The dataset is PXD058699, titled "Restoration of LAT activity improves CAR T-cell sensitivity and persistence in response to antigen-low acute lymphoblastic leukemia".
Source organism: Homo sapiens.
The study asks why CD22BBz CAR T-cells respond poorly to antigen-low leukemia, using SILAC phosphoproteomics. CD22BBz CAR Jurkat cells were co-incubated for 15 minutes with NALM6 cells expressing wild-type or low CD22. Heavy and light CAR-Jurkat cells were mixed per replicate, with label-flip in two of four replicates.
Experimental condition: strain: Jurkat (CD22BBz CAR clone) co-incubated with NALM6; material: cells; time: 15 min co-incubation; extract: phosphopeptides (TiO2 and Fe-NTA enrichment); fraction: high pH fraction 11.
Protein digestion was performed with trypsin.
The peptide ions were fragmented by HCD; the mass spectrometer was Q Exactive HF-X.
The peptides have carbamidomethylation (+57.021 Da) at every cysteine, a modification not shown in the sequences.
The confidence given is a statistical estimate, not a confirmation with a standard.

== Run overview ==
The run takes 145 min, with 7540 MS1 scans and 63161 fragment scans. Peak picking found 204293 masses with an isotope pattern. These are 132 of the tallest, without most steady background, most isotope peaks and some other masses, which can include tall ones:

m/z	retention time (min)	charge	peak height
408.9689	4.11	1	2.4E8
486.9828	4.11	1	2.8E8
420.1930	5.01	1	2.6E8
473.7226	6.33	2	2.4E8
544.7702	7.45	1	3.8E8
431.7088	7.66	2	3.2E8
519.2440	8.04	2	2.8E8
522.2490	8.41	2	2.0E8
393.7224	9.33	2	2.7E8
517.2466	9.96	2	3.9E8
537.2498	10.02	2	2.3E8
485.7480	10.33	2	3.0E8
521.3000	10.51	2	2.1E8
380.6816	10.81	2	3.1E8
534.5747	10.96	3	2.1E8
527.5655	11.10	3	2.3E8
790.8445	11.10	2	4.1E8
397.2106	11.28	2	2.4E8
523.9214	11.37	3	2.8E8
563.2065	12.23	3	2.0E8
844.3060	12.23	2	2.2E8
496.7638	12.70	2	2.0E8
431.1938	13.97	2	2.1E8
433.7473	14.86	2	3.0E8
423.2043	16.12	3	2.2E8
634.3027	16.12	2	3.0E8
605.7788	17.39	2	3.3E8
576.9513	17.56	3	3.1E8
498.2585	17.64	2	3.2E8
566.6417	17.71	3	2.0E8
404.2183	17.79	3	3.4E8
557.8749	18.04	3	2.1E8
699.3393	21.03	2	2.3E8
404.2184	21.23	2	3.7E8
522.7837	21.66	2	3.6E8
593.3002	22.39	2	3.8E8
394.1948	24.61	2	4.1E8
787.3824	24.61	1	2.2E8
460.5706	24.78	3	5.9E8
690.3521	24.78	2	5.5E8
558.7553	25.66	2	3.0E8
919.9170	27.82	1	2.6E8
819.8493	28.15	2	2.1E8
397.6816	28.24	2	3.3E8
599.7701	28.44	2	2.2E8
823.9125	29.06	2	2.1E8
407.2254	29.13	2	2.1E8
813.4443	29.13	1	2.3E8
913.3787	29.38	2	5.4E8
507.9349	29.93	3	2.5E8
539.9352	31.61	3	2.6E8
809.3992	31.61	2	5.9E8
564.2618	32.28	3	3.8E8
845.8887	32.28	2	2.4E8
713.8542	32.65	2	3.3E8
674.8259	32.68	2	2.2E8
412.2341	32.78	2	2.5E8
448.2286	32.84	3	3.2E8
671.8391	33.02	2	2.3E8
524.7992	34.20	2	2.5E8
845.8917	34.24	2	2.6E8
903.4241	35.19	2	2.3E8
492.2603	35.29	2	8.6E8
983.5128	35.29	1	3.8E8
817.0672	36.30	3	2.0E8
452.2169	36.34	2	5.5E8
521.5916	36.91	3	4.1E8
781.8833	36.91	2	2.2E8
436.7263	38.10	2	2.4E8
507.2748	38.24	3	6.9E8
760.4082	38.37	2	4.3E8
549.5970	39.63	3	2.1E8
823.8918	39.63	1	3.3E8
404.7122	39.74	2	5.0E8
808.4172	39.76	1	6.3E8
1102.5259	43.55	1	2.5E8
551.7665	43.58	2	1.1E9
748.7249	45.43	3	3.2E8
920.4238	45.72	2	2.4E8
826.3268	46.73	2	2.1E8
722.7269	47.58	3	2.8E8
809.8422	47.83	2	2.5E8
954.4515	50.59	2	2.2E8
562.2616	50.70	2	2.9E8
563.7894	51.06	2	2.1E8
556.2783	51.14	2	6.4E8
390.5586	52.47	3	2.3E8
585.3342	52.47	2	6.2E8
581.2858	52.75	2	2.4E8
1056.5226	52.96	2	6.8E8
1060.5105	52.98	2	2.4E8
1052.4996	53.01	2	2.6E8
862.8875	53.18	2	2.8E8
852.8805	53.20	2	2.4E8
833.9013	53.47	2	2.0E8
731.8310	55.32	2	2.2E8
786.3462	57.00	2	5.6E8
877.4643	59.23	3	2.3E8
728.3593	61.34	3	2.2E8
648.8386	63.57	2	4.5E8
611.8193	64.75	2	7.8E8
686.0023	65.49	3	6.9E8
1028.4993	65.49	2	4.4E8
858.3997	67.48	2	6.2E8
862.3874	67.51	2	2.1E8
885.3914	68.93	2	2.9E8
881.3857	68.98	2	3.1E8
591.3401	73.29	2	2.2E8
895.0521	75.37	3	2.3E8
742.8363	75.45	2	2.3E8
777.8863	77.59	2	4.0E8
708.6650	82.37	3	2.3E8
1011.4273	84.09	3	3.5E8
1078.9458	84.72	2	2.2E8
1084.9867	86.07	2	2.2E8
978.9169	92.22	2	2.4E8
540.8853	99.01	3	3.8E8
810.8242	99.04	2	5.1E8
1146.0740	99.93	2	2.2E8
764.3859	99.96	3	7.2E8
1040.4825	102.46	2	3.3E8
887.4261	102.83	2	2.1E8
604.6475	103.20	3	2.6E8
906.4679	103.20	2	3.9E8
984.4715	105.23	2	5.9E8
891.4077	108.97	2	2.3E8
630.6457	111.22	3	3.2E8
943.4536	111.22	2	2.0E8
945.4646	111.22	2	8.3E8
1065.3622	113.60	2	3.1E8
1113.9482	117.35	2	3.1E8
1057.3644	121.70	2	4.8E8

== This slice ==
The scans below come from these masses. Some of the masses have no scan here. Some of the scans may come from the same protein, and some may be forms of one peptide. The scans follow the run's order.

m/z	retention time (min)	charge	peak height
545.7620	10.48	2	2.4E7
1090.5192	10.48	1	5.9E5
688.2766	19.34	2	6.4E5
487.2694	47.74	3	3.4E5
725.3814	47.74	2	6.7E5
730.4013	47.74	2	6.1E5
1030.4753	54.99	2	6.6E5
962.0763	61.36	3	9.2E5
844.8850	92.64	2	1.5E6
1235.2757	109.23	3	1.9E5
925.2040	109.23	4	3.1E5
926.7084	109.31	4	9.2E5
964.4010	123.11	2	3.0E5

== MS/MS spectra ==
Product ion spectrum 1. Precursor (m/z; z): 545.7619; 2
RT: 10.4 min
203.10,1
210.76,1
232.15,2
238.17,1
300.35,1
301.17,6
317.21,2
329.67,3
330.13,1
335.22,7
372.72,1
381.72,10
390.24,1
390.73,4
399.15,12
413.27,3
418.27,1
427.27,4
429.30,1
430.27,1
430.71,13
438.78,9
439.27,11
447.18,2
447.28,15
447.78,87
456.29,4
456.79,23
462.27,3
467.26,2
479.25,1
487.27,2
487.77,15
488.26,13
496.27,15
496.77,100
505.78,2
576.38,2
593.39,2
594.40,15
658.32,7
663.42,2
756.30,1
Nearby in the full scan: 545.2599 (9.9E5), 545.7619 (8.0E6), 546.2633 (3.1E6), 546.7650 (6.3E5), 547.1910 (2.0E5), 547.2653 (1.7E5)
Candidates:
1. S[+79.9663]R[+6.0201]S[+79.9663]PR[+6.0201]PSK[+4.0251], very high, 99%
Peak annotations:
y2 238.17
y3 335.22
y5 594.40
b2 330.13
b5 756.30
y3-H2O 317.21
y5-H2O 576.38
y6-H3PO4 663.42
y7-H3PO4++ 413.27
b2-H3PO4 232.15
b3-H3PO4 399.15
b5-H3PO4 658.32
b5-H3PO4++ 329.67
precursor-H3PO4++ 496.77

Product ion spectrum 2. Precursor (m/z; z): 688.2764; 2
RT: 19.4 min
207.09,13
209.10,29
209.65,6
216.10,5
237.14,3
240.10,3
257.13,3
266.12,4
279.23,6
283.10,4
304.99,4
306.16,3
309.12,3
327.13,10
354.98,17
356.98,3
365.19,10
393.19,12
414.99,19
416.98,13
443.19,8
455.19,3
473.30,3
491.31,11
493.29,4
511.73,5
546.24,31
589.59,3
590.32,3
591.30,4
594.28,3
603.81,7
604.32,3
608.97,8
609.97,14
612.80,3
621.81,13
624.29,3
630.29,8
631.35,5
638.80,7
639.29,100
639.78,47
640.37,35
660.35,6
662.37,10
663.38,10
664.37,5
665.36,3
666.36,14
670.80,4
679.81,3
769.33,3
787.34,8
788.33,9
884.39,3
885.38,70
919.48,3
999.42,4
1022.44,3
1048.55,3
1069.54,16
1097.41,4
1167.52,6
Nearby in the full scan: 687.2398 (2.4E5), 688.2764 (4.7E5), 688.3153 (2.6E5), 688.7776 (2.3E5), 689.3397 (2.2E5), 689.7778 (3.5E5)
Candidates:
1. SVS[+79.9663]HPGSCSSER[+6.0201], low, 55%
2. S[+79.9663]VSHPGSCSSER[+6.0201], very low, 5%
Same sequence; the site is what is uncertain.
Peak annotations (first sequence):
y7 788.33
y8 885.38
y8++ 443.19
y9 1022.44
y9++ 511.73
y10-H3PO4++ 546.24
b4-H3PO4 393.19
precursor-H3PO4++ 639.29

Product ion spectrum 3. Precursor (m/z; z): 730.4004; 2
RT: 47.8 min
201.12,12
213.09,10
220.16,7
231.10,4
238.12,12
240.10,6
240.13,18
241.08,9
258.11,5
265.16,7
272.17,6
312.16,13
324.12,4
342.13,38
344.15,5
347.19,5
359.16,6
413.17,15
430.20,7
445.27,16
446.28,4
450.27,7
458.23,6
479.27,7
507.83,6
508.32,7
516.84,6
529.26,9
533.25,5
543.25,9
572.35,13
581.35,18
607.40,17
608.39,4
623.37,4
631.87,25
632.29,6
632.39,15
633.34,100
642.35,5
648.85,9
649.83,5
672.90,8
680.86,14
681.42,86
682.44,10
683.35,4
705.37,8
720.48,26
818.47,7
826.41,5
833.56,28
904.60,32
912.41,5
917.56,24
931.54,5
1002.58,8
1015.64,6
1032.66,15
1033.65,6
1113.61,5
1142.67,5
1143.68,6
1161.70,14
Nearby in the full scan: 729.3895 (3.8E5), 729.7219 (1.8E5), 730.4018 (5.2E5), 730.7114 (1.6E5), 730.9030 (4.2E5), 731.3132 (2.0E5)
Candidates:
1. VTEQALLR[+6.0201]PQS[+79.9663]K[+4.0251], very high, 99%
Peak annotations:
y4 543.25
y5 705.37
y6 818.47
y7 931.54
y8 1002.58
y11++ 680.86
b2 201.12
b4 458.23
b5 529.26
b6 642.35
b8 917.56
b10 1142.67
y2-H3PO4 220.16
y4-H3PO4 445.27
y5-H3PO4 607.40
y6-H3PO4 720.48
y7-H3PO4 833.56
y8-H3PO4 904.60
y9-H3PO4 1032.66
y9-NH3 1113.61
y9-H3PO4++ 516.84
y10-H3PO4 1161.70
y10-H3PO4++ 581.35
y11-H3PO4++ 631.87
b3-H2O 312.16
b8-H2O++ 450.27
precursor-H3PO4++ 681.42
int TE-H2O 213.09
int TE 231.10
int EQ-H2O 240.10
int EQ 258.11
int TEQ 359.16
int TEQA 430.20
b10 isotope 1143.68

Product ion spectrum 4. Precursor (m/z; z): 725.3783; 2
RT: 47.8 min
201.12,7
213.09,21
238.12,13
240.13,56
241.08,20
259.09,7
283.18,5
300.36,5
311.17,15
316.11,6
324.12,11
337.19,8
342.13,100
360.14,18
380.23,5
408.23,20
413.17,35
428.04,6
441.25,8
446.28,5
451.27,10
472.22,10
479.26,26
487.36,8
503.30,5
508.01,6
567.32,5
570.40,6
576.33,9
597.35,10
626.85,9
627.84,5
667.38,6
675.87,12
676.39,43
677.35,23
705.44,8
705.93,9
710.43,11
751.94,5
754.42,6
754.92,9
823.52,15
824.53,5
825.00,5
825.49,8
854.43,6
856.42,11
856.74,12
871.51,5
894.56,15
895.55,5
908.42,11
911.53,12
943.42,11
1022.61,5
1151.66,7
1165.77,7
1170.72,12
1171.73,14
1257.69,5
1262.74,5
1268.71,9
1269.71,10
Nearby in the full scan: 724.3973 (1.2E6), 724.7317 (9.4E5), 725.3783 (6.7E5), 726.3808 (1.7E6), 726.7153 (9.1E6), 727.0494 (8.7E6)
Candidates:
1. VTEQALLRPQS[+79.9663]K, very high, 99%
Peak annotations:
b2 201.12
b8 911.53
y4-H3PO4 441.25
y5-H3PO4 597.35
y6-H3PO4 710.43
y7-H3PO4 823.52
y8-H3PO4 894.56
y9-H3PO4 1022.61
y10-H3PO4 1151.66
y10-H3PO4++ 576.33
y11-H3PO4++ 626.85
precursor-H3PO4++ 676.39

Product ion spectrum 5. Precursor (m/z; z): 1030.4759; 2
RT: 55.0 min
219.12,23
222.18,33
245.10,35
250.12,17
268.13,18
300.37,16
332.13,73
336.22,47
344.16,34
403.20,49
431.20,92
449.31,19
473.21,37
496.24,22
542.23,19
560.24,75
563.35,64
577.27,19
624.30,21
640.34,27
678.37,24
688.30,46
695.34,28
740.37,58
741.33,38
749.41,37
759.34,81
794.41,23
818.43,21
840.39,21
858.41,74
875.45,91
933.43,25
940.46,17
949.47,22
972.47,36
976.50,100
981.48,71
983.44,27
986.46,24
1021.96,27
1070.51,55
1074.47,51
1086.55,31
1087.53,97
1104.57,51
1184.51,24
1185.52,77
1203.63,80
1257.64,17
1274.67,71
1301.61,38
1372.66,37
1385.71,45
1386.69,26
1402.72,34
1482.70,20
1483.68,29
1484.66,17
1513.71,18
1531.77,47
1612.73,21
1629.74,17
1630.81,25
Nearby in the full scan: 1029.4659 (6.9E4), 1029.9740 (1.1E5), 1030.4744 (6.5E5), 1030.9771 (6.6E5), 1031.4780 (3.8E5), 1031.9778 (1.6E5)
Candidates:
1. SPM[+15.9949]VEQAVQTGS[+79.9663]ADNLNAK[+4.0251], very high, 99%
Peak annotations:
y2 222.18
y3 336.22
y4 449.31
y5 563.35
y6 678.37
y7 749.41
y10 1074.47
y12 1301.61
y13 1372.66
y15 1629.74
b3 332.13
b4 431.20
b5 560.24
b6 688.30
b7 759.34
b8 858.41
b9 986.46
y8-H3PO4 818.43
y9-H3PO4 875.45
y10-H3PO4 976.50
y11-H3PO4 1104.57
y11-H2O 1184.51
y11-NH3 1185.52
y12-H3PO4 1203.63
y13-H3PO4 1274.67
y14-H3PO4 1402.72
y14-H2O 1482.70
y14-NH3 1483.68
y15-H3PO4 1531.77
y15-NH3 1612.73
y16-H3PO4 1630.81
b3-CH4SO 268.13
b5-CH4SO 496.24
b5-H2O 542.23
b6-CH4SO 624.30
b7-CH4SO 695.34
b7-H2O 741.33
b8-CH4SO 794.41
b8-H2O 840.39
a4 403.20
precursor-H3PO4++ 981.48
precursor-NH3++ 1021.96
int PM[+15.9949] 245.10
int PM[+15.9949]V 344.16
int PM[+15.9949]VE 473.21

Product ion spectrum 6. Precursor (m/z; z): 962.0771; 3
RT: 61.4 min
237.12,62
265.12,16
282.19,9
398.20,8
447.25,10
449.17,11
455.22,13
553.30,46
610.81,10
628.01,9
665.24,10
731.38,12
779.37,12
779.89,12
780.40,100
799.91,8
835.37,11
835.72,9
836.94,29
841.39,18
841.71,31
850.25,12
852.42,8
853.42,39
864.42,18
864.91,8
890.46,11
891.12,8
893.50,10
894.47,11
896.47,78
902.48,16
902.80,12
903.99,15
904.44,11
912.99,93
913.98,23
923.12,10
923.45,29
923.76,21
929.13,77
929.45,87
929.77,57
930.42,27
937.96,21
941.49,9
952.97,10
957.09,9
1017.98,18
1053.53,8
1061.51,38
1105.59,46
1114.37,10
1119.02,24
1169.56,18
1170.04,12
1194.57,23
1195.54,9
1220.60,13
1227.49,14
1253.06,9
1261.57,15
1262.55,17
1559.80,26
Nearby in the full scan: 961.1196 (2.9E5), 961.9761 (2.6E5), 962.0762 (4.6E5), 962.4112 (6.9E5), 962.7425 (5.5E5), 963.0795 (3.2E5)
Candidates:
1. TYS[+79.9663]DTDSCSDIPLEDPDR[+6.0201]PVHCSK[+4.0251], high, 90%
2. TYSDT[+79.9663]DSCSDIPLEDPDR[+6.0201]PVHCSK[+4.0251], very low, 5%
Same sequence; the site is what is uncertain.
Peak annotations (first sequence):
y3 398.20
y6 731.38
y7 893.50
y7++ 447.25
y9 1105.59
y9++ 553.30
y10 1220.60
y10++ 610.81
y13 1559.80
y13++ 780.40
y14++ 836.94
y15++ 894.47
y16++ 937.96
y17++ 1017.98
y18++ 1061.51
y19++ 1119.02
y20++ 1169.56
b2 265.12
b7 850.25
y16-NH3++ 929.45
y22-H3PO4++ 1261.57
b4-H3PO4 449.17
b6-H3PO4 665.24
b10-H3PO4 1114.37
a2 237.12
int PLED 455.22

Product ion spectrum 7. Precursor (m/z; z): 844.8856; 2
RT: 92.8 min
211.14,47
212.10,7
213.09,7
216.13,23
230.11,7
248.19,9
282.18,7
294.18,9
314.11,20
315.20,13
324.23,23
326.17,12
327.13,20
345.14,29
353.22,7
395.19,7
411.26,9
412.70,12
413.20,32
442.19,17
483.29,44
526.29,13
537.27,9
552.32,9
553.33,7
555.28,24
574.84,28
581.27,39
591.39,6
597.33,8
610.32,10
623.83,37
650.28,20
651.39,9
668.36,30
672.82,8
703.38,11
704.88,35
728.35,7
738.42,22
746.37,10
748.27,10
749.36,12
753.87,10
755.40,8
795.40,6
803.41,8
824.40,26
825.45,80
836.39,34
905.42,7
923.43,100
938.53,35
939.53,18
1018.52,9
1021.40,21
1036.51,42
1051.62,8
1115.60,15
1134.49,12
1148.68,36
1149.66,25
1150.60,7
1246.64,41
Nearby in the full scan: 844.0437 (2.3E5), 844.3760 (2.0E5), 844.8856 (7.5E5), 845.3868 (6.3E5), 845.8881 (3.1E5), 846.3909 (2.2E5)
Candidates:
1. AASDPLLSSVS[+79.9663]PAVS[+79.9663]K, very high, 99%
Peak annotations:
y2 314.11
y5 581.27
y6 748.27
y9 1021.40
y10 1134.49
y12++ 672.82
b3 230.11
b4 345.14
b5 442.19
b6 555.28
b7 668.36
b8 755.40
y2-H3PO4 216.13
y3-H3PO4 315.20
y5-H3PO4 483.29
y6-H3PO4 650.28
y7-H3PO4 749.36
y8-H3PO4 836.39
y9-H3PO4 923.43
y10-H3PO4 1036.51
y12-H3PO4 1246.64
y12-H3PO4++ 623.83
b3-H2O 212.10
b4-H2O 327.13
b6-H2O 537.27
int PL 211.14
int DP 213.09
int PLL 324.23
int DPL 326.17
int PLLS 411.26
int SDPL 413.20

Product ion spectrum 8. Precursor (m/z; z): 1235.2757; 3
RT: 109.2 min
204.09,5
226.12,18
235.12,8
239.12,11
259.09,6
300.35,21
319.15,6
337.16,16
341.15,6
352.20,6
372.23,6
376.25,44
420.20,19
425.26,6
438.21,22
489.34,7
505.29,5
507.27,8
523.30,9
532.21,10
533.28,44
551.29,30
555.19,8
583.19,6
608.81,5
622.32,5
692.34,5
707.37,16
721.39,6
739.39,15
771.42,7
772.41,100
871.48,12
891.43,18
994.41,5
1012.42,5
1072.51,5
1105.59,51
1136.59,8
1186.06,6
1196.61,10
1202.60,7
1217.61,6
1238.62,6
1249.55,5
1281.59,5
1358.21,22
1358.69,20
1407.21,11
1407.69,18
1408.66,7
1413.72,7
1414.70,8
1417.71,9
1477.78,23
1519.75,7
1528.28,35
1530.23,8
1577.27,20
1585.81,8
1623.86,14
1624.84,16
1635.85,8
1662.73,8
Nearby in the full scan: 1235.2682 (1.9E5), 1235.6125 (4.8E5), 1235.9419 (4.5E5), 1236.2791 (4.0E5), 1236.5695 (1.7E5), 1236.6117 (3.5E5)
Candidates:
1. AQHTLPQDPAIVQS[+79.9663]SLGSASASPFQPHVPYSPFR[+6.0201], very low, 25%
2. AQHTLPQDPAIVQSS[+79.9663]LGSASASPFQPHVPYSPFR[+6.0201], very low, 20%
3. AQHTLPQDPAIVQSSLGS[+79.9663]ASASPFQPHVPYSPFR[+6.0201], very low, 15%
4. AQHTLPQDPAIVQSSLGSAS[+79.9663]ASPFQPHVPYSPFR[+6.0201], very low, 15%
Same sequence; the site is what is uncertain.
Peak annotations (first sequence):
y3 425.26
y6 772.41
y7 871.48
y9 1105.59
y12 1477.78
y12++ 739.39
y14 1635.85
y25++ 1358.69
y26++ 1407.21
y29++ 1577.27
b3 337.16
b4 438.21
b5 551.29
b8 891.43
y10-NH3++ 608.81
y23-H3PO4++ 1217.61
y26-H3PO4++ 1358.21
y28-H2O++ 1519.75
y29-H3PO4++ 1528.28
b3-H2O 319.15
b4-H2O 420.20
b5-H2O 533.28
b27-NH3++ 1408.66
b28-H3PO4++ 1417.71
a5 523.30
precursor-H3PO4+++ 1202.60
int PQ 226.12
int PH 235.12
int HT 239.12
int PQD 341.15
int HTL 352.20
int PQDPAI 622.32

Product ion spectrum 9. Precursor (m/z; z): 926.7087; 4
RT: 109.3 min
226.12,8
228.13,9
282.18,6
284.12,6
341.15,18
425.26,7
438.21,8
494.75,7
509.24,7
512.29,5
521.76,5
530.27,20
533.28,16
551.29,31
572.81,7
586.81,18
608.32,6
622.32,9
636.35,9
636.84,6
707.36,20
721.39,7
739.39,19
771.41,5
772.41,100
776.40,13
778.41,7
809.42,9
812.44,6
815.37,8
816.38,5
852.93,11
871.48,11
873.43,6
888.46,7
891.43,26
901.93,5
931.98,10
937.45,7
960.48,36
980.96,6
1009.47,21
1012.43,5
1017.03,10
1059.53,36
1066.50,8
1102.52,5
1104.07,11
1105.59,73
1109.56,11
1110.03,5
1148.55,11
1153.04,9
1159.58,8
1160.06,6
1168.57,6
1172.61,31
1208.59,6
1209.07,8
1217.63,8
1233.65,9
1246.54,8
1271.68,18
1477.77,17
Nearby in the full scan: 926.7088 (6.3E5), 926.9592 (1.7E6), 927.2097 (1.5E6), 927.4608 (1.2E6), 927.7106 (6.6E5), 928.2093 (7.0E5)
Candidates:
1. AQHTLPQDPAIVQSSLGSASAS[+79.9663]PFQPHVPYSPFR[+6.0201], high, 95%
2. AQHTLPQDPAIVQSSLGSAS[+79.9663]ASPFQPHVPYSPFR[+6.0201], very low, 5%
Same sequence; the site is what is uncertain.
Peak annotations (first sequence):
y3 425.26
y4 512.29
y6 772.41
y7 871.48
y9 1105.59
y10 1233.65
y12 1477.77
y12++ 739.39
y15++ 901.93
y16++ 937.45
y17++ 980.96
y18++ 1009.47
y21++ 1153.04
b4 438.21
b5 551.29
b7 776.40
b8 891.43
b9++ 494.75
b10 1059.53
b10++ 530.27
b11 1172.61
b11++ 586.81
b12 1271.68
b12++ 636.35
y10-H2O++ 608.32
y14-H3PO4++ 809.42
y15-H3PO4++ 852.93
y16-H3PO4++ 888.46
y17-H3PO4++ 931.98
y18-H3PO4++ 960.48
y19-H3PO4++ 1017.03
y21-H3PO4++ 1104.07
y23-H3PO4++ 1217.63
b5-H2O 533.28
b8-H2O 873.43
int PQ 226.12
int VQ 228.13
int PAI 282.18
int DPA 284.12
int PQD 341.15
int PQDPA 509.24
int PQDPAI 622.32

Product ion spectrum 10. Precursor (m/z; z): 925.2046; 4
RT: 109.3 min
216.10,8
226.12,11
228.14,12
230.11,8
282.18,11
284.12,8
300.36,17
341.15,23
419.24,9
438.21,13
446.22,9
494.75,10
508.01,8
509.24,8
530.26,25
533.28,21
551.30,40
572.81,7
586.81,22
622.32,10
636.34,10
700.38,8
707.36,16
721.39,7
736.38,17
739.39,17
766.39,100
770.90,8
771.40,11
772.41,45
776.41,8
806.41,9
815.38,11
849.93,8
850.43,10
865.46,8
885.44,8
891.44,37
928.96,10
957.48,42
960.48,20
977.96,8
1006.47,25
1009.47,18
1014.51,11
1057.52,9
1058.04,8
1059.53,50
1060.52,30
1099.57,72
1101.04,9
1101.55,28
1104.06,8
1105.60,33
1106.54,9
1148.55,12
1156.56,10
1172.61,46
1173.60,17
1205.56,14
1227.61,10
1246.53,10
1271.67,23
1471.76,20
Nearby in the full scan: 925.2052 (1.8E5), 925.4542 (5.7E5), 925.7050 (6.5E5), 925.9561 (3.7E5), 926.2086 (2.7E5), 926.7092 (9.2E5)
Compared with scan 9, this peptide measures about 6.02 Da lighter. Shared peaks include that scan's b8, b9++, b10, b10++, b11, b11++, b12 and b12++. Moved by the same mass: scan 9's y3 to 419.24, y6 to 766.39, y7 to 865.46, y9 to 1099.57, y10 to 1227.61.
Candidates:
1. AQHTLPQDPAIVQSSLGSASAS[+79.9663]PFQPHVPYSPFR, very high, 98%
Peak annotations:
y3 419.24
y6 766.39
y7 865.46
y9 1099.57
y10 1227.61
y12 1471.76
y12++ 736.38
y17++ 977.96
y18++ 1006.47
b4 438.21
b5 551.30
b7 776.41
b8 891.44
b8++ 446.22
b9++ 494.75
b10 1059.53
b10++ 530.26
b11 1172.61
b11++ 586.81
b12 1271.67
b12++ 636.34
b13++ 700.38
y13-H3PO4++ 770.90
y14-H3PO4++ 806.41
y15-H3PO4++ 849.93
y16-H3PO4++ 885.44
y17-H3PO4++ 928.96
y18-H3PO4++ 957.48
y20-H3PO4++ 1057.52
y21-H3PO4++ 1101.04
y22-NH3++ 1205.56
b5-H2O 533.28
int QS 216.10
int PQ 226.12
int VQ 228.14
int ASA 230.11
int PAI 282.18
int DPA 284.12
int PQD 341.15
int PQDPA 509.24
int PQDPAI 622.32
y13-H3PO4++ isotope 771.40
y15-H3PO4++ isotope 850.43

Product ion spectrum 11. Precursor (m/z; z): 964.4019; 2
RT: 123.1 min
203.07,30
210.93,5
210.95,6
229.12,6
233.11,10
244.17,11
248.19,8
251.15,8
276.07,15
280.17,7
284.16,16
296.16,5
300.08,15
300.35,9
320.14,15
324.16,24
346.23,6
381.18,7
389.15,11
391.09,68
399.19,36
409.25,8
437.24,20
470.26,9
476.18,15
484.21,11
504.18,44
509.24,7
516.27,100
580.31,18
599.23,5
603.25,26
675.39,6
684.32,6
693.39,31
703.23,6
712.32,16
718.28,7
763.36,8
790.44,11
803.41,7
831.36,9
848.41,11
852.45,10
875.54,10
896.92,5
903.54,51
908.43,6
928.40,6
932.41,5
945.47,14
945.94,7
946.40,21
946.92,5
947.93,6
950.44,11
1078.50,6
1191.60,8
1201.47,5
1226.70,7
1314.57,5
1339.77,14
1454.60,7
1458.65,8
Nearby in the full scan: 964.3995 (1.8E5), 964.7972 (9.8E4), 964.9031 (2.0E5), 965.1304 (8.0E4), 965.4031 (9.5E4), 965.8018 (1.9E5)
Candidates:
1. DCDLVDLDDAS[+79.9663]LPVSDV, very high, 99%
Peak annotations:
y2 233.11
y3 320.14
y5 516.27
b2 276.07
b3 391.09
b4 504.18
b5 603.25
b6 718.28
b7 831.36
b11-H3PO4 1201.47
b12-H3PO4 1314.57
a4 476.18
int PVS 284.16
int CDL 389.15
int PVSD 399.19

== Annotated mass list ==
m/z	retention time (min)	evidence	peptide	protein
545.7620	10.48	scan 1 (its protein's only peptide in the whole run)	S[+79.9663]R[+6.0201]S[+79.9663]PR[+6.0201]PSK[+4.0251]	CWC25 (rests on one peptide)
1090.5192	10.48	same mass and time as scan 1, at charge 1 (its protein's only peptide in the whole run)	S[+79.9663]R[+6.0201]S[+79.9663]PR[+6.0201]PSK[+4.0251]	CWC25 (rests on one peptide)
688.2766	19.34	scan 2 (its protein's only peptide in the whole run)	SVS[+79.9663]HPGSCSSER[+6.0201] (uncertain)	PLEKHA3, if the peptide is right (rests on one peptide)
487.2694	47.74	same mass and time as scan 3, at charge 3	VTEQALLR[+6.0201]PQS[+79.9663]K[+4.0251]	PLEKHA1
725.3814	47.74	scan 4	VTEQALLRPQS[+79.9663]K	PLEKHA1
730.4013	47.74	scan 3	VTEQALLR[+6.0201]PQS[+79.9663]K[+4.0251]	PLEKHA1
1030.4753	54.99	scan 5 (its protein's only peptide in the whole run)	SPM[+15.9949]VEQAVQTGS[+79.9663]ADNLNAK[+4.0251]	LSM14B (rests on one peptide)
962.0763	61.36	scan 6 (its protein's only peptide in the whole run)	TYS[+79.9663]DTDSCSDIPLEDPDR[+6.0201]PVHCSK[+4.0251] (site uncertain)	PLEKHA3 (rests on one peptide)
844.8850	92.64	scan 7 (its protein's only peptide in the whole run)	AASDPLLSSVS[+79.9663]PAVS[+79.9663]K	TFE3 (rests on one peptide)
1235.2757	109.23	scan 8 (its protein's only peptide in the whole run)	AQHTLPQDPAIVQS[+79.9663]SLGSASASPFQPHVPYSPFR[+6.0201] (only a guess)	LSM14B, if the peptide is right (rests on one peptide)
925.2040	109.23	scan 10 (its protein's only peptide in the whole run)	AQHTLPQDPAIVQSSLGSASAS[+79.9663]PFQPHVPYSPFR	LSM14B (rests on one peptide)
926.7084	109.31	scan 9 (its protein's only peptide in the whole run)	AQHTLPQDPAIVQSSLGSASAS[+79.9663]PFQPHVPYSPFR[+6.0201] (site uncertain)	LSM14B (rests on one peptide)
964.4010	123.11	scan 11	DCDLVDLDDAS[+79.9663]LPVSDV	PLEKHA1

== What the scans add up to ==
- Scans 3, 4 and 11: 2 peptides of Pleckstrin homology domain-containing family A member 1 (PLEKHA1, Q9HB21). These scans cover residues 370-381 and 388-404 of its 404 residues.
- Scans 5, 9 and 10: 2 peptides of Protein LSM14 homolog B (LSM14B, Q9BX40). These scans cover residues 85-118 and 154-172 of its 385 residues. Scan 8 may belong here too.